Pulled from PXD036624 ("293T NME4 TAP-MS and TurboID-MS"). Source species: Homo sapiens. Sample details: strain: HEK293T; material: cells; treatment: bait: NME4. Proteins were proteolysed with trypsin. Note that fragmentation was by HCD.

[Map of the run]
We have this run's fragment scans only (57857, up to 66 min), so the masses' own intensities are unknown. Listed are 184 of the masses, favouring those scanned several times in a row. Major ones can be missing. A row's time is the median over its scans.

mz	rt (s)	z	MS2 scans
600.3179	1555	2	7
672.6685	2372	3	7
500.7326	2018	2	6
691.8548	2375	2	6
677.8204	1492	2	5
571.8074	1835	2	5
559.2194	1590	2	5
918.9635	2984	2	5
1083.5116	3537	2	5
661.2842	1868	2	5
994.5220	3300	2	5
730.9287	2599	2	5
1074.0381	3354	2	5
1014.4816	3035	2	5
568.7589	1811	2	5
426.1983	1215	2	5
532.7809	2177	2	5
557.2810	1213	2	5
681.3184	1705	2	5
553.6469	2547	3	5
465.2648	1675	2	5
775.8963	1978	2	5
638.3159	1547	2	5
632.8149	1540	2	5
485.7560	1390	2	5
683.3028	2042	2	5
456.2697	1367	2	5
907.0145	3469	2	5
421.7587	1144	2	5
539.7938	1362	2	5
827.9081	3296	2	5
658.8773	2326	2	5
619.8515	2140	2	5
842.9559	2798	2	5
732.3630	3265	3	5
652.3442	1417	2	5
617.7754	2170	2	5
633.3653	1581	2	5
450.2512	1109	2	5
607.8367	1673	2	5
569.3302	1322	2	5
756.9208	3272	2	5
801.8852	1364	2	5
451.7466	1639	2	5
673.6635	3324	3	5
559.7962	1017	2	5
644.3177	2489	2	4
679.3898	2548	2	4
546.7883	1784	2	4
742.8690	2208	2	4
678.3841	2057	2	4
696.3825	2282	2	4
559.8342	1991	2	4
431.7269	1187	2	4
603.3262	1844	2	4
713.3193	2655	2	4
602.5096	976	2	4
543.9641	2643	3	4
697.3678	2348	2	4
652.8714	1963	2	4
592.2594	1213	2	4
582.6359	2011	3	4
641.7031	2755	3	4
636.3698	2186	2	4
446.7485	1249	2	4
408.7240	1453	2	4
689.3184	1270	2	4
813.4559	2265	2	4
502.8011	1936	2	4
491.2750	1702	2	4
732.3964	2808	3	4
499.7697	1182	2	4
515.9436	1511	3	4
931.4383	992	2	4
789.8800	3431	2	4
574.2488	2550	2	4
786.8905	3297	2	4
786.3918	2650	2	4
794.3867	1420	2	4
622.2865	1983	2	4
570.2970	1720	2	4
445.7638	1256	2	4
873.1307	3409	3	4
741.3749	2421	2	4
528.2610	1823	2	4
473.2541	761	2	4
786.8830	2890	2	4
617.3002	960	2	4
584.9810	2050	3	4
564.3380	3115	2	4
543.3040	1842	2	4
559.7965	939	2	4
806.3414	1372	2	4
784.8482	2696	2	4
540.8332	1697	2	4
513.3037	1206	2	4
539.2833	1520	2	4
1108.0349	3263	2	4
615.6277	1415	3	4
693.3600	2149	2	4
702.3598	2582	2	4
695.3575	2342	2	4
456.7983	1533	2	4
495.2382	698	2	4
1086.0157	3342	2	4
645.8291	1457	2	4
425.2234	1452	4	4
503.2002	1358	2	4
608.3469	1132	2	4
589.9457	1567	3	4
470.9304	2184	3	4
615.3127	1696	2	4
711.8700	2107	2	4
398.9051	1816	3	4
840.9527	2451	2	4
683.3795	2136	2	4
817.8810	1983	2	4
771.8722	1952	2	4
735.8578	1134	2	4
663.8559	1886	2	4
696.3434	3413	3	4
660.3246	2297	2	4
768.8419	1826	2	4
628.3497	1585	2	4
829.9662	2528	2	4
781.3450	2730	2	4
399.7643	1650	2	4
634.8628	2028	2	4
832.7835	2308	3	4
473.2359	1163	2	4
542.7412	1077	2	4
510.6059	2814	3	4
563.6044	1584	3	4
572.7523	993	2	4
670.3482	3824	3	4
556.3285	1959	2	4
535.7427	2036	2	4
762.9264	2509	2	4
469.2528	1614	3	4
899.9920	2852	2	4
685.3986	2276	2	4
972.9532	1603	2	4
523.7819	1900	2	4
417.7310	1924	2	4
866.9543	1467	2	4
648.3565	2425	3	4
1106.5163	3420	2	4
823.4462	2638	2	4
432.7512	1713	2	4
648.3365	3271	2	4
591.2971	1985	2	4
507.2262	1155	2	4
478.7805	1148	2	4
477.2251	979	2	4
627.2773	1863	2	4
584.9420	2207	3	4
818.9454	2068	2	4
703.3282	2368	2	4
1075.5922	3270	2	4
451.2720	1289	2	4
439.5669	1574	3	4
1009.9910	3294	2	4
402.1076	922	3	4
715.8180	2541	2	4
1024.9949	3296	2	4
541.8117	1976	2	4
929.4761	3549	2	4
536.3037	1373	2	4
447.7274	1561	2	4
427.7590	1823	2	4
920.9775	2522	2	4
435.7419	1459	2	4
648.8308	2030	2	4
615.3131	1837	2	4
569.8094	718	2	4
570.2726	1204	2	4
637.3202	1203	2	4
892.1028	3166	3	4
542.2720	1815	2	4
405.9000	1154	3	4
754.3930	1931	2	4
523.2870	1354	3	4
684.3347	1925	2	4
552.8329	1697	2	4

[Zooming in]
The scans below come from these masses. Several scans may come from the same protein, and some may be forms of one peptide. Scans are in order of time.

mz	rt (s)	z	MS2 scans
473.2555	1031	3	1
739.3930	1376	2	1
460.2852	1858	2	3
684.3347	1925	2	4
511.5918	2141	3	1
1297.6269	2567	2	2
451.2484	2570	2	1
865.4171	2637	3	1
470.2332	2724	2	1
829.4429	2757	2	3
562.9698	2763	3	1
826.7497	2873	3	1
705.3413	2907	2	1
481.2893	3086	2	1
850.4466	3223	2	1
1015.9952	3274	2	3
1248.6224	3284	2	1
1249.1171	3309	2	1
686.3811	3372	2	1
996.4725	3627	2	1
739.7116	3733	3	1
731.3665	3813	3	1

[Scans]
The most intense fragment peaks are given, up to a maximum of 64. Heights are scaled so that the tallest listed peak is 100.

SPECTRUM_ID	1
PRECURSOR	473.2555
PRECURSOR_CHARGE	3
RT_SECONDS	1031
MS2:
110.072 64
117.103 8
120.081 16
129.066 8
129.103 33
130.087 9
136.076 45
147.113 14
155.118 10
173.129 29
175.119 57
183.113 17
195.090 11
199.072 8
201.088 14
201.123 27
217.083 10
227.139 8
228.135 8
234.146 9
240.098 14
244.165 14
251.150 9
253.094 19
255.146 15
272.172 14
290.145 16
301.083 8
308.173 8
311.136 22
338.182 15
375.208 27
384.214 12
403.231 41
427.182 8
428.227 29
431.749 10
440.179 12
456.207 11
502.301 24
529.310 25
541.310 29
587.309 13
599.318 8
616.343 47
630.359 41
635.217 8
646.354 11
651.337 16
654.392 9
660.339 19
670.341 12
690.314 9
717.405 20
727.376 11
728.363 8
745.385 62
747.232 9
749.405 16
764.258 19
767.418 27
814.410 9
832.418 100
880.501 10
Best hit: VQQAE[Dehydrated]LHTGSLPR
P(correct): 0.75
From: Acetyl-CoA carboxylase 1 (ACACA, Q13085), if the peptide is right
Interpreted peaks: y1 (175.119), y2 (272.172), y5 (529.310), y6 (630.359), y7 (767.418), y7^2+ (384.214), y8 (880.501), b2 (228.135), y2-NH3 (255.146), y7-H2O (749.405), y7-H2O^2+ (375.208), y8-H2O^2+ (431.749), y11-NH3^2+ (587.309), b3-H2O (338.182), int(QAE[Dehydrated]) (311.136), H immonium (110.072)

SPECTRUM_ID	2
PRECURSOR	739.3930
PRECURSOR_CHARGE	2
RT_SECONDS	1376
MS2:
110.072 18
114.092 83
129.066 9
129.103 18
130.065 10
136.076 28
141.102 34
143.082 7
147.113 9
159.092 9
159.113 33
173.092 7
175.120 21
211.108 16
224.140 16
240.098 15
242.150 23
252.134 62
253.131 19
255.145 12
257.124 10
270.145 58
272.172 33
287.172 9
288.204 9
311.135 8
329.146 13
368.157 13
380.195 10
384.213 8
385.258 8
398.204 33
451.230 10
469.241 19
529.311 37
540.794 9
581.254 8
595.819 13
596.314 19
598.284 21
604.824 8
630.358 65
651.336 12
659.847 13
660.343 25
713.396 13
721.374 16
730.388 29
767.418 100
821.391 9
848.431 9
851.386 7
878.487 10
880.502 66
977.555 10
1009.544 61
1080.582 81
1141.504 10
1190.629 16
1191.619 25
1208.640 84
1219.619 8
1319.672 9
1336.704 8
Best hit: [Acetyl]-VQQAELHTGSLPR
P(correct): 0.65
From: Acetyl-CoA carboxylase 1 (ACACA, Q13085), if the peptide is right
Interpreted peaks: y1 (175.120), y2 (272.172), y3 (385.258), y5 (529.311), y6 (630.358), y7 (767.418), y7^2+ (384.213), y8 (880.502), y9 (1009.544), y10 (1080.582), y10^2+ (540.794), y11 (1208.640), y11^2+ (604.824), y12 (1336.704), b2 (270.145), b3 (398.204), b4 (469.241), b5 (598.284), b7 (848.431), y2-NH3 (255.145), y11-H2O (1190.629), y11-NH3 (1191.619), y11-H2O^2+ (595.819), y11-NH3^2+ (596.314), y12-NH3 (1319.672), y12-H2O^2+ (659.847), y12-NH3^2+ (660.343), b2-H2O (252.134), b3-H2O (380.195), b4-H2O (451.230), b5-NH3 (581.254), a1 (114.092), a2 (242.150), precursor-H2O^2+ (730.388), int(QQ) (257.124), int(QAE-H2O) (311.135), int(QAE) (329.146), H immonium (110.072)

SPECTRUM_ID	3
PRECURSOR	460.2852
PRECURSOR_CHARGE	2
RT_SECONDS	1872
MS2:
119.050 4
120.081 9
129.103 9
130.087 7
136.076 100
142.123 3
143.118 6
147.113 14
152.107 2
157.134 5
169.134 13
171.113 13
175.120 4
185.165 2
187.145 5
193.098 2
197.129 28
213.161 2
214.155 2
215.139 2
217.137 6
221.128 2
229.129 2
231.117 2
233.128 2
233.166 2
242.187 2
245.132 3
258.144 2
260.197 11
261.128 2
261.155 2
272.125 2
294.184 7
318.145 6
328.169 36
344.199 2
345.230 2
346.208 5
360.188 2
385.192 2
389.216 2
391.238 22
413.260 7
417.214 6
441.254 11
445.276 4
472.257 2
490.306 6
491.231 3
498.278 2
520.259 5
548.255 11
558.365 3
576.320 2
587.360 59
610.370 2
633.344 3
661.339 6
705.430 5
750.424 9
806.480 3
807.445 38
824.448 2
Best hit: LTFLVAQK
P(correct): 0.99
From: Acetyl-CoA carboxylase 1 (ACACA, Q13085)
Interpreted peaks: y1 (147.113), y3 (346.208), y4 (445.276), y5 (558.365), y6 (705.430), y7 (806.480), b2 (215.139), y1-H2O (129.103), y1-NH3 (130.087), y2-NH3 (258.144), b2-H2O (197.129), b3-H2O (344.199), a2 (187.145), F immonium (120.081)

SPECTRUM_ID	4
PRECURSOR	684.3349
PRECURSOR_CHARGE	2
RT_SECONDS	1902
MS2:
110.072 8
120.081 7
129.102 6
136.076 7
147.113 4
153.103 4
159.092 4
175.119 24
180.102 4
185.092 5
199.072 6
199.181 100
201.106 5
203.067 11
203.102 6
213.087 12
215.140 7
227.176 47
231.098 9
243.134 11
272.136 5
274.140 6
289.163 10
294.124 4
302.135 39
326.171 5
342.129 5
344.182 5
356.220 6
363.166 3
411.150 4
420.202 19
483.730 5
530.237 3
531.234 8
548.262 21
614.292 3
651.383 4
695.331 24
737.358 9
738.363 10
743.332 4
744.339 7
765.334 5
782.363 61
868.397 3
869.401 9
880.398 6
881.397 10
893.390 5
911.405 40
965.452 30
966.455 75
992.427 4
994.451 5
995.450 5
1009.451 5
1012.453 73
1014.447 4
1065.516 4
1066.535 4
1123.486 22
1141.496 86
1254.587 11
Best hit: LLETESFQMNR
P(correct): 0.99
From: Acetyl-CoA carboxylase 1 (ACACA, Q13085)
Interpreted peaks: y1 (175.119), y2 (289.163), y3 (420.202), y4 (548.262), y5 (695.331), y6 (782.363), y7 (911.405), y8 (1012.453), y9 (1141.496), y10 (1254.587), b2 (227.176), b3 (356.220), y2-NH3 (272.136), y4-NH3 (531.234), y6-NH3 (765.334), y7-H2O (893.390), y8-H2O (994.451), y9-H2O (1123.486), a2 (199.181), int(ET-CO) (203.102), int(ET-H2O) (213.087), int(LE-CO) (215.140), int(ET) (231.098), int(LE) (243.134), int(LET-H2O) (326.171), int(LET) (344.182), int(SFQ) (363.166), F immonium (120.081), y8-H2O 13C (995.450)
Probable co-eluting peptide: SDVVPMTAENFR [z=2] - b2 (203.067), b3 (302.135), y6 (737.358), y7 (868.397), y8 (965.452)

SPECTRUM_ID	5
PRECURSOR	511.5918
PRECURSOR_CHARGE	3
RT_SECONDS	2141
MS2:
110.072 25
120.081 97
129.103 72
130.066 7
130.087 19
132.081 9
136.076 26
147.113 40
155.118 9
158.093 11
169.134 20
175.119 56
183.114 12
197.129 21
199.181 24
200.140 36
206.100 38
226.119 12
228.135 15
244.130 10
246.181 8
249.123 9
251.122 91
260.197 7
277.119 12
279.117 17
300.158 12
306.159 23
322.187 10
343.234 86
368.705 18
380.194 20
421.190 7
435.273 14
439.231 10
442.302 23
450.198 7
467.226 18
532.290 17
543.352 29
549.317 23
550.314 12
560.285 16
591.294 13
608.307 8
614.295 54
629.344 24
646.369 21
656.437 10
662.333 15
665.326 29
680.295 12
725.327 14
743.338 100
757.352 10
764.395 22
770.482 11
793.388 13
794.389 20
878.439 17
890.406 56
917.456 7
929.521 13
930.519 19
Best hit: unknown

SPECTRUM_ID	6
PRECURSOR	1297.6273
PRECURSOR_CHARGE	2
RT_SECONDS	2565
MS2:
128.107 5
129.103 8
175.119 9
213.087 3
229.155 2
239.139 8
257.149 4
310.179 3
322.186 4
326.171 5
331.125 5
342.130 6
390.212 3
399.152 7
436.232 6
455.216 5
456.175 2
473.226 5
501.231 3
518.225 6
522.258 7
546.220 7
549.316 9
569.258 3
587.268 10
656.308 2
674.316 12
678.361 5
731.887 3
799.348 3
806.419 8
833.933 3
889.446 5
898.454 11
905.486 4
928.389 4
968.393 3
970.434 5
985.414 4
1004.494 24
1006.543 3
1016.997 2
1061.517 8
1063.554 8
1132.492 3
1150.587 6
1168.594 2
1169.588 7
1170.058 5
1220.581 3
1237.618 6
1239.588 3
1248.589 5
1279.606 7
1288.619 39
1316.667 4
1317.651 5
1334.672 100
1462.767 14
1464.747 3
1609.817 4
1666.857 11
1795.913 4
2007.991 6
Best hit: [Acetyl]-ITSENPDEGFKPSSGTVQELNFR
P(correct): 0.90
From: Acetyl-CoA carboxylase 1 (ACACA, Q13085) (or a close relative)
Interpreted peaks: y1 (175.119), y2 (322.186), y3 (436.232), y4 (549.316), y5 (678.361), y6 (806.419), y7 (905.486), y8 (1006.543), y9 (1063.554), y10 (1150.587), y11 (1237.618), y12 (1334.672), y13 (1462.767), y13^2+ (731.887), y15 (1666.857), y15^2+ (833.933), y16 (1795.913), y16^2+ (898.454), y18 (2007.991), y18^2+ (1004.494), y19^2+ (1061.517), b2 (257.149), b4 (473.226), b5 (587.268), b7 (799.348), b8 (928.389), b9 (985.414), b10 (1132.492), y12-H2O (1316.667), y12-NH3 (1317.651), y16-H2O^2+ (889.446), b2-H2O (239.139), b3-H2O (326.171), b4-H2O (455.216), b5-H2O (569.258), b9-NH3 (968.393), a1 (128.107), a2 (229.155), precursor-H2O^2+ (1288.619), int(PD) (213.087), int(SEN) (331.125), int(PDE) (342.130), int(PDEG) (399.152), int(ENPD) (456.175), int(PDEGF) (546.220), int(PDEGFK) (674.316)

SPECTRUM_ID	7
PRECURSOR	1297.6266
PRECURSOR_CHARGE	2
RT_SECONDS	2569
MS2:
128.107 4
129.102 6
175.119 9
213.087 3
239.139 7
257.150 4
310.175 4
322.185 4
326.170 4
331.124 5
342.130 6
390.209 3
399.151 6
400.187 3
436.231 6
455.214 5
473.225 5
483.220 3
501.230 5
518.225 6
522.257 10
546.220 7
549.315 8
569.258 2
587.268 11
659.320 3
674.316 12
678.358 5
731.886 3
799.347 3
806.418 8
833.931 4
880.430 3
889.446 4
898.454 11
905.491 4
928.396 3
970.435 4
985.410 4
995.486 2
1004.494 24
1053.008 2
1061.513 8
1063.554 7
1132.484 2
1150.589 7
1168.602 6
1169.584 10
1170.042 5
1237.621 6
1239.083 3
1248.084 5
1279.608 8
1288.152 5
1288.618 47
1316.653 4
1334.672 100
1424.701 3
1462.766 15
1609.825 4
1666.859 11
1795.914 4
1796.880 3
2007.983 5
The same precursor as scan 6 and at about the same time. Recurring here: that scan's y13^2+, y15, y15^2+, y16, y16^2+, y18, y18^2+ and y19^2+.
Best hit: [Acetyl]-ITSENPDEGFKPSSGTVQELNFR
P(correct): 0.90
From: Acetyl-CoA carboxylase 1 (ACACA, Q13085) (or a close relative)
Interpreted peaks: y1 (175.119), y2 (322.185), y3 (436.231), y4 (549.315), y5 (678.358), y6 (806.418), y7 (905.491), y9 (1063.554), y10 (1150.589), y11 (1237.621), y12 (1334.672), y13 (1462.766), y13^2+ (731.886), y14 (1609.825), y15 (1666.859), y15^2+ (833.931), y16 (1795.914), y16^2+ (898.454), y18 (2007.983), y18^2+ (1004.494), y19^2+ (1061.513), b2 (257.150), b4 (473.225), b5 (587.268), b7 (799.347), b8 (928.396), b9 (985.410), b10 (1132.484), y12-H2O (1316.653), y12-NH3^2+ (659.320), y16-H2O^2+ (889.446), y18-H2O^2+ (995.486), y19-NH3^2+ (1053.008), b2-H2O (239.139), b3-H2O (326.170), b4-H2O (455.214), b5-H2O (569.258), a1 (128.107), precursor-H2O^2+ (1288.618), int(PD) (213.087), int(SEN) (331.124), int(PDE) (342.130), int(PDEG) (399.151), int(PDEGF) (546.220), int(PDEGFK) (674.316)

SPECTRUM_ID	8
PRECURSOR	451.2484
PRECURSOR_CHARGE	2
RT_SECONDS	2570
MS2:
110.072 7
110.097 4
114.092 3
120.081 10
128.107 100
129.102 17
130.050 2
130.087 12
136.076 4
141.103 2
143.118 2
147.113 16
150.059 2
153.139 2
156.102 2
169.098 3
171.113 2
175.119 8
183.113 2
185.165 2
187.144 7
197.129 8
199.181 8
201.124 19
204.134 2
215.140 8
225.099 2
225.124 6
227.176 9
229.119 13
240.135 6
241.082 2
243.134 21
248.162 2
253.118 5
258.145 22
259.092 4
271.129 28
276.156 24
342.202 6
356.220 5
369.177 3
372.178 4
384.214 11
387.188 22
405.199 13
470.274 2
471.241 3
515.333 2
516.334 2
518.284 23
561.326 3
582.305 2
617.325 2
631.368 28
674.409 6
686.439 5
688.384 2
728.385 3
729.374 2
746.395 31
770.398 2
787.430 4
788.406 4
Best hit: [Acetyl]-LDLLEEK
P(correct): 0.85
From: Acetyl-CoA carboxylase 1 (ACACA, Q13085)
Interpreted peaks: y1 (147.113), y2 (276.156), y3 (405.199), y4 (518.284), y5 (631.368), y6 (746.395), b1 (156.102), b2 (271.129), b3 (384.214), y1-H2O (129.102), y1-NH3 (130.087), y2-H2O (258.145), y3-H2O (387.188), y6-H2O (728.385), y6-NH3 (729.374), b2-H2O (253.118), a1 (128.107), a2 (243.134), a3 (356.220), int(LL-CO) (199.181), int(DL-CO) (201.124), int(LL) (227.176), int(DL) (229.119), int(EE-H2O) (241.082), int(EE) (259.092), int(DLL) (342.202), int(LEE) (372.178)

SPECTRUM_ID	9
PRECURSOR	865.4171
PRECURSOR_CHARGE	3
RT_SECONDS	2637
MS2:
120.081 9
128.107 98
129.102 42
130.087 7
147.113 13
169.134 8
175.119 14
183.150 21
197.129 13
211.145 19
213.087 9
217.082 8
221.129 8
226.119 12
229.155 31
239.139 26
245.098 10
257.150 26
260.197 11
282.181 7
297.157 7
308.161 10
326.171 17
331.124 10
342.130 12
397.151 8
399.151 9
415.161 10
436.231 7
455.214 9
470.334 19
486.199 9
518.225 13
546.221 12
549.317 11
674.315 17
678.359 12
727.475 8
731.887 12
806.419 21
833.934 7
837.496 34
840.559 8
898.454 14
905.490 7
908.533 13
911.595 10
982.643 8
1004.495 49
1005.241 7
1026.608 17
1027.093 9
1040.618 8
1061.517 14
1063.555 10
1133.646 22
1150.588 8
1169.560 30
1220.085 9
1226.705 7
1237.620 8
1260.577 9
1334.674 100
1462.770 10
The same neutral mass as scan 7, at another charge. Shared peaks include that scan's y11, y12, y13, y13^2+, y15^2+, y16^2+, y18^2+ and y19^2+.
Best hit: [Acetyl]-ITSENPDEGFKPSSGTVQELNFR
P(correct): 0.75
From: Acetyl-CoA carboxylase 1 (ACACA, Q13085) (or a close relative), if the peptide is right
Interpreted peaks: y1 (175.119), y3 (436.231), y4 (549.317), y5 (678.359), y6 (806.419), y7 (905.490), y9 (1063.555), y10 (1150.588), y11 (1237.620), y12 (1334.674), y13 (1462.770), y13^2+ (731.887), y15^2+ (833.934), y16^2+ (898.454), y18^2+ (1004.495), y19^2+ (1061.517), y21^2+ (1169.560), y22^2+ (1220.085), b2 (257.150), b11 (1260.577), b2-H2O (239.139), b3-H2O (326.171), b4-H2O (455.214), a1 (128.107), a2 (229.155), int(PD) (213.087), int(SE) (217.082), int(SEN) (331.124), int(PDE) (342.130), int(PDEG) (399.151), int(PDEGF) (546.221), int(PDEGFK) (674.315), F immonium (120.081)

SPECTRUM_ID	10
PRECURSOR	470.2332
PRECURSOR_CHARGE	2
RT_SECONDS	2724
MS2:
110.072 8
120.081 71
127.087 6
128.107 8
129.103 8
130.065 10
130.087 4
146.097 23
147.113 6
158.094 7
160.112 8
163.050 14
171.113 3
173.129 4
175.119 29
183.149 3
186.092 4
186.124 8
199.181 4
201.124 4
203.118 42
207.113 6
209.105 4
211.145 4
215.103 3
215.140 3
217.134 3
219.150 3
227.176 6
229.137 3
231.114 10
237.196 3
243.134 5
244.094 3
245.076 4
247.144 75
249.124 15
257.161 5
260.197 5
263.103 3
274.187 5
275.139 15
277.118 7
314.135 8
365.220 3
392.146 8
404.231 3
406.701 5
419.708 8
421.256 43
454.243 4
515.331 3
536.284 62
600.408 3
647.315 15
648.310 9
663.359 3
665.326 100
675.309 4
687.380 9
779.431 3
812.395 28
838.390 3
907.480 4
Best hit: [Delta:H(2)C(2)]-TFEDFVR
P(correct): 0.85
From: Acetyl-CoA carboxylase 1 (ACACA, Q13085)
Interpreted peaks: y1 (175.119), y2 (274.187), y3 (421.256), y4 (536.284), y5 (665.326), y6 (812.395), y6^2+ (406.701), b2 (275.139), y1-NH3 (158.094), y2-NH3 (257.161), y3-NH3 (404.231), y5-H2O (647.315), a2 (247.144), int(ED) (245.076), int(FE-CO) (249.124), int(DF) (263.103), int(FE) (277.118), int(FED) (392.146), F immonium (120.081)

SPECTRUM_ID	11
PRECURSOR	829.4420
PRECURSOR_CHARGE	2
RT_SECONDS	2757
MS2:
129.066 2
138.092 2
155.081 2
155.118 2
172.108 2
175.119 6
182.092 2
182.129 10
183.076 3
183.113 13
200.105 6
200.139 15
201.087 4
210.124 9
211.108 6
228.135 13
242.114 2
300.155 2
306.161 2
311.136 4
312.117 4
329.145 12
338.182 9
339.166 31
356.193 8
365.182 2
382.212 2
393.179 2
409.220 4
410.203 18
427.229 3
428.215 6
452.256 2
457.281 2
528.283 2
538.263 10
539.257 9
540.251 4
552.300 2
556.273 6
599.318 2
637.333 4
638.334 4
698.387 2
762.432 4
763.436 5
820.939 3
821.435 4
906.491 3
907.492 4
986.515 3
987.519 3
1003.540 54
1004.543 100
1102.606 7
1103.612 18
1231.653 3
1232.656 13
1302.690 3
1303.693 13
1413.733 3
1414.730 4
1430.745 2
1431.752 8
Best hit: QVQAEVPGSPIFVMR
P(correct): 0.99
From: Acetyl-CoA carboxylase 1 (ACACA, Q13085)
Interpreted peaks: y1 (175.119), y2 (306.161), y4 (552.300), y6 (762.432), y8 (906.491), y9 (1003.540), y10 (1102.606), y11 (1231.653), y12 (1302.690), y13 (1430.745), b2 (228.135), b3 (356.193), b4 (427.229), b5 (556.273), y9-NH3 (986.515), y13-NH3 (1413.733), b2-H2O (210.124), b2-NH3 (211.108), b3-H2O (338.182), b3-NH3 (339.166), b4-H2O (409.220), b4-NH3 (410.203), b5-H2O (538.263), b6-H2O (637.333), a2 (200.139), int(PG) (155.081), int(QA-CO) (172.108), int(AE-H2O) (183.076), int(QA) (200.105), int(AE) (201.087), int(PGS) (242.114), int(AEV) (300.155), int(QAE-H2O) (311.136), int(QAE) (329.145), int(VQAE) (428.215), int(PIFV) (457.281), int(PGSPIF) (599.318), y9-NH3 13C (987.519), y13-NH3 13C (1414.730)

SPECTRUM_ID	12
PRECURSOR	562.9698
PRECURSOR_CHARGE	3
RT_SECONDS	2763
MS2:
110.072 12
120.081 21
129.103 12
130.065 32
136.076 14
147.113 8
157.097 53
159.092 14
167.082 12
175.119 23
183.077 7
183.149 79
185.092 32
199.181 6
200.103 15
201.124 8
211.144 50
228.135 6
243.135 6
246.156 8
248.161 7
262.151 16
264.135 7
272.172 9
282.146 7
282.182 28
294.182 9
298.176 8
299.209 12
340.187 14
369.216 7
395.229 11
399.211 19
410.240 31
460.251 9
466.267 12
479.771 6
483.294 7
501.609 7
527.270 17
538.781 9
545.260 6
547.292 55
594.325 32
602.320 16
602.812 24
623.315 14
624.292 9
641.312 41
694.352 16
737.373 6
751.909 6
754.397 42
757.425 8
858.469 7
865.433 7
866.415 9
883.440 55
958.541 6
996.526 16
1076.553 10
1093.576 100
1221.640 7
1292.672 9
Best hit: PSPLAQPLELNQHSR
P(correct): 0.99
From: Acetyl-CoA carboxylase 1 (ACACA, Q13085)
Interpreted peaks: y1 (175.119), y2 (262.151), y3 (399.211), y4 (527.270), y5 (641.312), y6 (754.397), y7 (883.440), y8 (996.526), y9 (1093.576), y9^2+ (547.292), y10 (1221.640), y11 (1292.672), y13^2+ (751.909), y13^3+ (501.609), b2 (185.092), b3 (282.146), b4 (395.229), b5 (466.267), b6 (594.325), y5-NH3 (624.292), y6-NH3 (737.373), y7-H2O (865.433), y7-NH3 (866.415), y9-NH3 (1076.553), y9-NH3^2+ (538.781), y10-H2O^2+ (602.320), y10-NH3^2+ (602.812), b2-H2O (167.082), a2 (157.097), int(PL-CO) (183.149), int(AQ) (200.103), int(PL) (211.144), int(LN) (228.135), int(LE) (243.135), int(PLA) (282.182), int(SPL) (298.176), int(PLE) (340.187), int(SPLA) (369.216), int(PLAQ) (410.240), H immonium (110.072)

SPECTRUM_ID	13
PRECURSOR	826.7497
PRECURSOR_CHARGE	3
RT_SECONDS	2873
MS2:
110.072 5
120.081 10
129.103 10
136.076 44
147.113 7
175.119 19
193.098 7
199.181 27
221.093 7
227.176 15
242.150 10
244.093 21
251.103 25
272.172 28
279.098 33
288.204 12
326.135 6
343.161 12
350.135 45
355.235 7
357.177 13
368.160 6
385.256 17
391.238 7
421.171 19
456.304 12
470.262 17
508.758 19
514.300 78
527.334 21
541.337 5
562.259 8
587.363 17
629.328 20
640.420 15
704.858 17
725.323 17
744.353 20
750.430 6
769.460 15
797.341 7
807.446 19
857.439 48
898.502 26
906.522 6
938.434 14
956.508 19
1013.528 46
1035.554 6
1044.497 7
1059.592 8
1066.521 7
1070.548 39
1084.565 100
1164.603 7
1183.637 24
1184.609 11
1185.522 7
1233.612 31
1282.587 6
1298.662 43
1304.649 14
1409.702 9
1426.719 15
Best hit: GYVKDVD[Dehydrated]DGLQAAEEVGYPVMIK
P(correct): 0.10
Alternative assignments: GYVKDVDD[Dehydrated]GLQAAEEVGYPVMIK (prob. 0.10); GYVKD[Dehydrated]VDDGLQAAEEVGYPVMIK (prob. 0.10)
Same sequence; the site is what is uncertain.
From: Acetyl-CoA carboxylase 1 (ACACA, Q13085), if the peptide is right
Interpreted peaks, taking the likeliest candidate: y1 (147.113), y3 (391.238), y5 (587.363), y6 (750.430), y7 (807.446), y8 (906.522), y9 (1035.554), y10 (1164.603), b2 (221.093), b10 (1044.497), y1-H2O (129.103), a2 (193.098), Y immonium (136.076)

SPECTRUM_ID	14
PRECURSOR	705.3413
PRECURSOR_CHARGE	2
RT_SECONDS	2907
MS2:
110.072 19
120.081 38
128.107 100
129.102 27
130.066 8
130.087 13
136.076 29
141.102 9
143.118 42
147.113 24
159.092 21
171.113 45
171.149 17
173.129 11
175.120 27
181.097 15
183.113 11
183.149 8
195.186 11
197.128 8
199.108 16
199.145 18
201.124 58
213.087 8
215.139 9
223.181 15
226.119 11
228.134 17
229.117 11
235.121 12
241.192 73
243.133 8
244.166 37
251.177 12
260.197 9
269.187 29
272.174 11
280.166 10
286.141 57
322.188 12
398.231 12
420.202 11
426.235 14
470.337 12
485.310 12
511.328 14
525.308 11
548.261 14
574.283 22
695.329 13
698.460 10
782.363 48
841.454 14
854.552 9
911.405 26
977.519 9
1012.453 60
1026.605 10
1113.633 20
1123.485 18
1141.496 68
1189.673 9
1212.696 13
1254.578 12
Against scan 4, the neutral mass is about 42.01 Da heavier. Recurring here: scan 4's y3, y4, y5, y6, y7, y8, y9 and y10. Moved by the same mass: scan 4's b2 to 269.187, b3 to 398.231.
Best hit: [Acetyl]-LLETESFQMNR
P(correct): 0.80
From: Acetyl-CoA carboxylase 1 (ACACA, Q13085), if the peptide is right
Interpreted peaks: y1 (175.120), y3 (420.202), y4 (548.261), y5 (695.329), y6 (782.363), y7 (911.405), y8 (1012.453), y9 (1141.496), y10 (1254.578), b2 (269.187), b3 (398.231), y9-H2O (1123.485), b2-H2O (251.177), a1 (128.107), a2 (241.192), int(LE-CO) (215.139), int(LE) (243.133), F immonium (120.081)

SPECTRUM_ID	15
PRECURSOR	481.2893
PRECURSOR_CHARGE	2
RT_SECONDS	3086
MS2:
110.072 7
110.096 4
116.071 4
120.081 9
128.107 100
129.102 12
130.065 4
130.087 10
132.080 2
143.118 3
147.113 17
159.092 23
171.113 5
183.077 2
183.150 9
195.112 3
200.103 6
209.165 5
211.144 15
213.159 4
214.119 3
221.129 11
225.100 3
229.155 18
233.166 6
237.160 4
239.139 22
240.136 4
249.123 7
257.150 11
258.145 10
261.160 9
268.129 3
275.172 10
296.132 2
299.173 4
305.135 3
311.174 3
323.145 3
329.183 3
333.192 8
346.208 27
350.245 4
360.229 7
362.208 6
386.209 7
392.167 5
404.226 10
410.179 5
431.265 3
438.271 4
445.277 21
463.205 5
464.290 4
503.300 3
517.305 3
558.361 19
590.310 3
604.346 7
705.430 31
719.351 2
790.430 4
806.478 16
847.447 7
Against scan 3, this peptide measures about 42.01 Da heavier. Shared peaks include scan 3's y1, y3, y4, y5, y6 and y7. Moved by the same mass: that scan's b2 to 257.150.
Best hit: [Acetyl]-LTFLVAQK
P(correct): 0.90
From: Acetyl-CoA carboxylase 1 (ACACA, Q13085)
Interpreted peaks: y1 (147.113), y2 (275.172), y3 (346.208), y4 (445.277), y5 (558.361), y6 (705.430), y7 (806.478), b2 (257.150), b4 (517.305), y1-H2O (129.102), y1-NH3 (130.087), y2-NH3 (258.145), y3-NH3 (329.183), b2-H2O (239.139), b3-H2O (386.209), a1 (128.107), a2 (229.155), int(VA-CO) (143.118), int(VA) (171.113), int(AQ) (200.103), int(LV) (213.159), int(TF-CO) (221.129), int(FL-CO) (233.166), int(TF) (249.123), int(FL) (261.160), int(VAQ) (299.173), int(FLV) (360.229), int(TFL) (362.208), int(FLVA) (431.265), F immonium (120.081)

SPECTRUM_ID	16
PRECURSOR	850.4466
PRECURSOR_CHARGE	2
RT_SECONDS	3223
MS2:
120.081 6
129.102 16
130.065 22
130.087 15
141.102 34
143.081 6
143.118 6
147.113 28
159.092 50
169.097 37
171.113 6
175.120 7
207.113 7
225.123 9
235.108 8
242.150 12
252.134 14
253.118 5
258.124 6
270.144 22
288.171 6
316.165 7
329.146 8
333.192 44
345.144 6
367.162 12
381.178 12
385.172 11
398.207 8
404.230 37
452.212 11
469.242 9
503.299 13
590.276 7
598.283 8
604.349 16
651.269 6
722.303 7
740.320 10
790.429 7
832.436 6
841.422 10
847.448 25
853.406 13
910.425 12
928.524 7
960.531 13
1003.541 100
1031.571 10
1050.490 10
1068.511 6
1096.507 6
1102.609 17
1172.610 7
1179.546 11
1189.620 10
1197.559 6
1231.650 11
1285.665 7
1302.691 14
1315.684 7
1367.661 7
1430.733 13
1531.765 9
Best hit: [Acetyl]-QVQAEVPGSPIFVMR
P(correct): 0.30
From: Acetyl-CoA carboxylase 1 (ACACA, Q13085), if the peptide is right
Interpreted peaks: y1 (175.120), y9 (1003.541), y10 (1102.609), y11 (1231.650), y12 (1302.691), y13 (1430.733), b2 (270.144), b3 (398.207), b4 (469.242), b5 (598.283), y7-NH3 (832.436), y12-NH3 (1285.665), b2-H2O (252.134), b2-NH3 (253.118), b3-NH3 (381.178), b4-NH3 (452.212), a1 (143.081), a2 (242.150), int(QAE) (329.146), F immonium (120.081)

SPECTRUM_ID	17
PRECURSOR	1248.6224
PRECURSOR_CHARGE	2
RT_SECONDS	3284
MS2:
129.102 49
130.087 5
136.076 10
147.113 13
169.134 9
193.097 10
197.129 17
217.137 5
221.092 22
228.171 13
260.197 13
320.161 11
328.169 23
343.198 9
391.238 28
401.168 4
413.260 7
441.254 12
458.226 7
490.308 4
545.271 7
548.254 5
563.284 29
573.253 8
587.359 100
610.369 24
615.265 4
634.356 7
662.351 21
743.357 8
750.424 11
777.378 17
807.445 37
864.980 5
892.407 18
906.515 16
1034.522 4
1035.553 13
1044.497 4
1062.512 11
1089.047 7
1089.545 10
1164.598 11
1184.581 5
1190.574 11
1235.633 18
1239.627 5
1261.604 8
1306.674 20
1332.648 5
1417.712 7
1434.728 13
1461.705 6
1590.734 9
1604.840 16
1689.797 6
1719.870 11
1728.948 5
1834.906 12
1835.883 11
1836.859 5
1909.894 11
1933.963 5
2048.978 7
Best hit: GYVKDVDDGLQAAEEVGYPVMIK
P(correct): 0.99
From: Acetyl-CoA carboxylase 1 (ACACA, Q13085)
Interpreted peaks: y1 (147.113), y2 (260.197), y3 (391.238), y4 (490.308), y5 (587.359), y6 (750.424), y7 (807.445), y8 (906.515), y9 (1035.553), y10 (1164.598), y11 (1235.633), y12 (1306.674), y13 (1434.728), y15 (1604.840), y16 (1719.870), y17 (1834.906), y18 (1933.963), y19 (2048.978), y20^2+ (1089.047), b2 (221.092), b3 (320.161), b5 (563.284), b6 (662.351), b7 (777.378), b8 (892.407), b10 (1062.512), b11 (1190.574), b12 (1261.604), b13 (1332.648), b15 (1590.734), b16 (1689.797), b18 (1909.894), y1-H2O (129.102), y1-NH3 (130.087), y13-NH3 (1417.712), b5-H2O (545.271), b10-H2O (1044.497), a2 (193.097), a6 (634.356), a10 (1034.522), precursor-H2O^2+ (1239.627), int(PV-CO) (169.134), int(PV) (197.129), int(VK) (228.171), int(PVM) (328.169), int(VKD) (343.198), int(DDGL) (401.168), int(PVMI) (441.254), int(KDVD) (458.226), Y immonium (136.076), y20^2+ 13C (1089.545)

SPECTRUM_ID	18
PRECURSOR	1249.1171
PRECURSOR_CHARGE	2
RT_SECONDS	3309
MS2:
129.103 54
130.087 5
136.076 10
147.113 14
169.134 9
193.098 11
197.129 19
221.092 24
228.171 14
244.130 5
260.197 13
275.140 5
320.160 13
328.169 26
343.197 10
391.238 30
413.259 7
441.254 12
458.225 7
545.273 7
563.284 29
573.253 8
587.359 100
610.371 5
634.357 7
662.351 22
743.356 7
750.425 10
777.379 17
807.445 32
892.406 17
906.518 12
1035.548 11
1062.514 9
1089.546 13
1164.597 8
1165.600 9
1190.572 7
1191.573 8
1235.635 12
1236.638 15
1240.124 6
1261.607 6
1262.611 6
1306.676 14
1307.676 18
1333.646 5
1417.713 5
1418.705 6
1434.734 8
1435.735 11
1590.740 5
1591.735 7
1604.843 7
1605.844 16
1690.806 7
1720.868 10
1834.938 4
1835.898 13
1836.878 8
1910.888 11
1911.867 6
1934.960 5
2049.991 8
Relative to scan 17, this peptide measures about 0.99 Da heavier. The peaks in common include scan 17's y5, y6, y7, y8, y9, y10, y11 and y12. Shifted by that mass: scan 17's b11 to 1191.573, b12 to 1262.611, b13 to 1333.646, b15 to 1591.735, b16 to 1690.806.
Best hit: GYVKDVDDGLQ[Deamidated]AAEEVGYPVMIK
P(correct): 0.85
From: Acetyl-CoA carboxylase 1 (ACACA, Q13085)
Interpreted peaks: y1 (147.113), y2 (260.197), y3 (391.238), y5 (587.359), y6 (750.425), y7 (807.445), y8 (906.518), y9 (1035.548), y10 (1164.597), y11 (1235.635), y12 (1306.676), y13 (1435.735), y15 (1605.844), y16 (1720.868), y17 (1835.898), y18 (1934.960), y19 (2049.991), y20^2+ (1089.546), b2 (221.092), b3 (320.160), b5 (563.284), b6 (662.351), b7 (777.379), b8 (892.406), b10 (1062.514), b11 (1191.573), b12 (1262.611), b13 (1333.646), b15 (1591.735), b16 (1690.806), b18 (1910.888), y1-H2O (129.103), y1-NH3 (130.087), y13-H2O (1417.713), y13-NH3 (1418.705), b5-H2O (545.273), a2 (193.098), a6 (634.357), precursor-H2O^2+ (1240.124), int(PV-CO) (169.134), int(PV) (197.129), int(VK) (228.171), int(KD) (244.130), int(PVM) (328.169), int(VKD) (343.197), int(PVMI) (441.254), int(KDVD) (458.225), Y immonium (136.076), y10 13C (1165.600), y11 13C (1236.638), y12 13C (1307.676)

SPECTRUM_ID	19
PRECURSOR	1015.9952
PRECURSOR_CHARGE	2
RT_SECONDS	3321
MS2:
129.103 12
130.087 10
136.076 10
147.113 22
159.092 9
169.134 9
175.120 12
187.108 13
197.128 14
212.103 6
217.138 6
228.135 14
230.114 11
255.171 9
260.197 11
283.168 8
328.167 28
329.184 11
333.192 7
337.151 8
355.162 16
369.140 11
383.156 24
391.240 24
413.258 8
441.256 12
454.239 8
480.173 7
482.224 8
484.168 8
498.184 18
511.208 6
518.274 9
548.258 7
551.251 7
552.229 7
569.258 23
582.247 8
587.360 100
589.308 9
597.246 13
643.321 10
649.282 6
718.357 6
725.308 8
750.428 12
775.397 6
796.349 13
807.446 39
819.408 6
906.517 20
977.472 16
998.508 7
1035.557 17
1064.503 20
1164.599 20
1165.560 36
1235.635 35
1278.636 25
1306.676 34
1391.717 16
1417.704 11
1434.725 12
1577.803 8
Best hit: D[Dehydrated]VDDGLQAAEEVGYPVMIK
P(correct): 0.30
Alternative assignments: DVD[Dehydrated]DGLQAAEEVGYPVMIK (prob. 0.30); DVDD[Dehydrated]GLQAAEEVGYPVMIK (prob. 0.30)
Same sequence; the site is what is uncertain.
From: Acetyl-CoA carboxylase 1 (ACACA, Q13085)
Interpreted peaks, taking the likeliest candidate: y1 (147.113), y2 (260.197), y3 (391.240), y5 (587.360), y6 (750.428), y7 (807.446), y8 (906.517), y9 (1035.557), y10 (1164.599), y11 (1235.635), y12 (1306.676), y13 (1434.725), b5 (484.168), b6 (597.246), b7 (725.308), b8 (796.349), y1-H2O (129.103), y1-NH3 (130.087), y13-NH3 (1417.704), a6 (569.258), int(PV-CO) (169.134), int(PV) (197.128), int(PVM) (328.167), int(PVMI) (441.256), Y immonium (136.076)

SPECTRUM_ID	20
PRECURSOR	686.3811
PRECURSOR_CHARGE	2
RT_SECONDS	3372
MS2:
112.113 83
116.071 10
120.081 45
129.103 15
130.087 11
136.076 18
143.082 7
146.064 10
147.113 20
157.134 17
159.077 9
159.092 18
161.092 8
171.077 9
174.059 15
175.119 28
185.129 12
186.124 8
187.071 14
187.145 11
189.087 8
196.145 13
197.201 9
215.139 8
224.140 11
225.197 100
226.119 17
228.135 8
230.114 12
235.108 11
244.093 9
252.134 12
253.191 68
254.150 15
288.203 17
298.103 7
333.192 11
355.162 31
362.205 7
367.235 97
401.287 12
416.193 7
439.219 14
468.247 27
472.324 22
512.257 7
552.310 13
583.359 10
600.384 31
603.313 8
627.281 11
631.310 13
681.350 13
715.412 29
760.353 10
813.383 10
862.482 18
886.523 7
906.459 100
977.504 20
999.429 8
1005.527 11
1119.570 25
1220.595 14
Best hit: [Delta:H(2)C(2)]-ILNVPQELYEK
P(correct): 0.85
From: Acetyl-CoA carboxylase 1 (ACACA, Q13085)
Interpreted peaks: y1 (147.113), y3 (439.219), y4 (552.310), y5 (681.350), y7 (906.459), y8 (1005.527), y9 (1119.570), b2 (253.191), b3 (367.235), y1-H2O (129.103), y1-NH3 (130.087), a1 (112.113), a2 (225.197), int(PQ) (226.119), int(LN) (228.135), int(PQE) (355.162), int(PQEL) (468.247), int(PQELY) (631.310), int(PQELYE) (760.353), Y immonium (136.076)

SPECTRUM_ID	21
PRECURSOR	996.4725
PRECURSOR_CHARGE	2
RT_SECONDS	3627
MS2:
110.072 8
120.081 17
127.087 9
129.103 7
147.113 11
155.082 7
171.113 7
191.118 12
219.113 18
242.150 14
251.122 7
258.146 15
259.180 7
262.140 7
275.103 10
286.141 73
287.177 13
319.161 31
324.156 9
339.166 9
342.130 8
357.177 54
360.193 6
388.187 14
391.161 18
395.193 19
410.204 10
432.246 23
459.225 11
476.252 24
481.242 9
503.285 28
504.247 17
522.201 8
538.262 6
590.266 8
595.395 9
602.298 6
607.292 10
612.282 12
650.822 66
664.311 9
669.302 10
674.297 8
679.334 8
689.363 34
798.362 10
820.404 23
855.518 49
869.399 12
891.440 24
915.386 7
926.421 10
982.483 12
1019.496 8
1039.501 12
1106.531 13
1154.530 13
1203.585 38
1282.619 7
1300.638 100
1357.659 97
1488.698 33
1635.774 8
Best hit: N[Deamidated]GIAFMGPPSQAMWALGDK
P(correct): 0.98
From: Acetyl-CoA carboxylase 1 (ACACA, Q13085)
Interpreted peaks: y1 (147.113), y2 (262.140), y3 (319.161), y4 (432.246), y5 (503.285), y6 (689.363), y7 (820.404), y8 (891.440), y9 (1019.496), y10 (1106.531), y11 (1203.585), y11^2+ (602.298), y12 (1300.638), y12^2+ (650.822), y13 (1357.659), y13^2+ (679.334), y14 (1488.698), y15 (1635.774), b3 (286.141), b4 (357.177), b5 (504.247), y1-H2O (129.103), y12-H2O (1282.619), b4-H2O (339.166), b7-H2O (674.297), b12-H2O (1154.530), a3 (258.146), a5 (476.252), int(GP-CO) (127.087), int(GP) (155.082), int(GI) (171.113), int(AF-CO) (191.118), int(AF) (219.113), int(GIA) (242.150), int(PPSQ) (410.204), int(PPSQA) (481.242), int(PPSQAM) (612.282), F immonium (120.081)

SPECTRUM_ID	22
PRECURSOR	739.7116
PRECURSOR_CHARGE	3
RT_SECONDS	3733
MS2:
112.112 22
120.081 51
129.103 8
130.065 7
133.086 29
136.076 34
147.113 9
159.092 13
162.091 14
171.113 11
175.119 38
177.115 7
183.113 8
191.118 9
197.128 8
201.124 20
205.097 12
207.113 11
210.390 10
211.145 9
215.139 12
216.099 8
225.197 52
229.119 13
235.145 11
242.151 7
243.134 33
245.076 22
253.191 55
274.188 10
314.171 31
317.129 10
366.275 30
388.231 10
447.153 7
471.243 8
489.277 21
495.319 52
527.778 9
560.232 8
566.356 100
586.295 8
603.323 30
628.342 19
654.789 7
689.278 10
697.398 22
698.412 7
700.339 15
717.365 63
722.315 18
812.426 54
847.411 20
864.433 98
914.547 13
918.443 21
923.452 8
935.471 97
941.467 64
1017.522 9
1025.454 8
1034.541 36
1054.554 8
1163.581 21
Best hit: [Delta:H(2)C(2)]-LLLEAMDELEVAFNNTNVR
P(correct): 0.90
From: Acetyl-CoA carboxylase 1 (ACACA, Q13085)
Interpreted peaks: y1 (175.119), y2 (274.188), y3 (388.231), y4 (489.277), y5 (603.323), y6 (717.365), y7 (864.433), y8 (935.471), y9 (1034.541), y10 (1163.581), b2 (253.191), b3 (366.275), b4 (495.319), b5 (566.356), b6 (697.398), b7 (812.426), b8 (941.467), b9 (1054.554), y5-NH3 (586.295), y6-NH3 (700.339), y7-NH3 (847.411), y8-NH3 (918.443), y9-NH3 (1017.522), b8-H2O (923.452), a1 (112.112), a2 (225.197), int(VA) (171.113), int(EV-CO) (201.124), int(LE-CO) (215.139), int(NT) (216.099), int(EV) (229.119), int(LE) (243.134), int(DE) (245.076), int(LEA) (314.171), int(EAMD) (447.153), int(ELEV) (471.243), F immonium (120.081)

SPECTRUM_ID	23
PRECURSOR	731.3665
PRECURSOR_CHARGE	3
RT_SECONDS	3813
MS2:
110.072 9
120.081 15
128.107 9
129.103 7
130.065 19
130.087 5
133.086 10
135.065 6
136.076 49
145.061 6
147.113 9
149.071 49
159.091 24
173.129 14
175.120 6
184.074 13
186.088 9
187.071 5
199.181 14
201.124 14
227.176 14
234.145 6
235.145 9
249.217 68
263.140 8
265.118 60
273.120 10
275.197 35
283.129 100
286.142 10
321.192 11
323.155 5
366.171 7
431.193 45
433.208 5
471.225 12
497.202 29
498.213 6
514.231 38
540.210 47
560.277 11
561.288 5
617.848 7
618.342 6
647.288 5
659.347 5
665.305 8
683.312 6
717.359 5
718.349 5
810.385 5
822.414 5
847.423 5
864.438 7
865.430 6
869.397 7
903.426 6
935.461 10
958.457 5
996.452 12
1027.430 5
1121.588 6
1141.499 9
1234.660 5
Best hit: not identified

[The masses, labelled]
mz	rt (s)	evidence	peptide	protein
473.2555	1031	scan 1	VQQAE[Dehydrated]LHTGSLPR (uncertain)	ACACA, if the peptide is right
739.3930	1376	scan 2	[Acetyl]-VQQAELHTGSLPR (uncertain)	ACACA, if the peptide is right
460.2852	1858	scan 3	LTFLVAQK	ACACA
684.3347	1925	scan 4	LLETESFQMNR	ACACA
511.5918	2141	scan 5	unassigned	-
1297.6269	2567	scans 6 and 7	[Acetyl]-ITSENPDEGFKPSSGTVQELNFR	ACACA (or a close relative)
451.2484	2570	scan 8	[Acetyl]-LDLLEEK	ACACA
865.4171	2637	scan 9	[Acetyl]-ITSENPDEGFKPSSGTVQELNFR (uncertain)	ACACA (or a close relative), if the peptide is right
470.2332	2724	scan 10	[Delta:H(2)C(2)]-TFEDFVR	ACACA
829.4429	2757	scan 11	QVQAEVPGSPIFVMR	ACACA
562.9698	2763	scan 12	PSPLAQPLELNQHSR	ACACA
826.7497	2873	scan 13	GYVKDVD[Dehydrated]DGLQAAEEVGYPVMIK (only a guess)	ACACA, if the peptide is right
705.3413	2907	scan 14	[Acetyl]-LLETESFQMNR (uncertain)	ACACA, if the peptide is right
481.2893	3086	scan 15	[Acetyl]-LTFLVAQK	ACACA
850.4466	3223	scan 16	[Acetyl]-QVQAEVPGSPIFVMR (only a guess)	ACACA, if the peptide is right
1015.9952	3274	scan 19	D[Dehydrated]VDDGLQAAEEVGYPVMIK (site uncertain)	ACACA
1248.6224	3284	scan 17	GYVKDVDDGLQAAEEVGYPVMIK	ACACA
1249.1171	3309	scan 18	GYVKDVDDGLQ[Deamidated]AAEEVGYPVMIK	ACACA
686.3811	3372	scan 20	[Delta:H(2)C(2)]-ILNVPQELYEK	ACACA
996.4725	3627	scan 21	N[Deamidated]GIAFMGPPSQAMWALGDK	ACACA
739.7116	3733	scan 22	[Delta:H(2)C(2)]-LLLEAMDELEVAFNNTNVR	ACACA
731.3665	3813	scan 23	unassigned	-

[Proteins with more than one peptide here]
- Scans 3, 4, 6, 7, 8, 10, 11, 12, 15, 17, 18, 19, 20, 21 and 22: 12 peptides of Acetyl-CoA carboxylase 1 (ACACA, Q13085). These scans cover residues 4-18, 39-45, 225-243, 278-311, 336-350, 510-532, 597-607, 1241-1247, 1327-1334 and 1449-1467 of its 2346 residues. 1 of the peptides could also come from a close relative. Scans 1, 2, 9, 13, 14 and 16 may belong here too.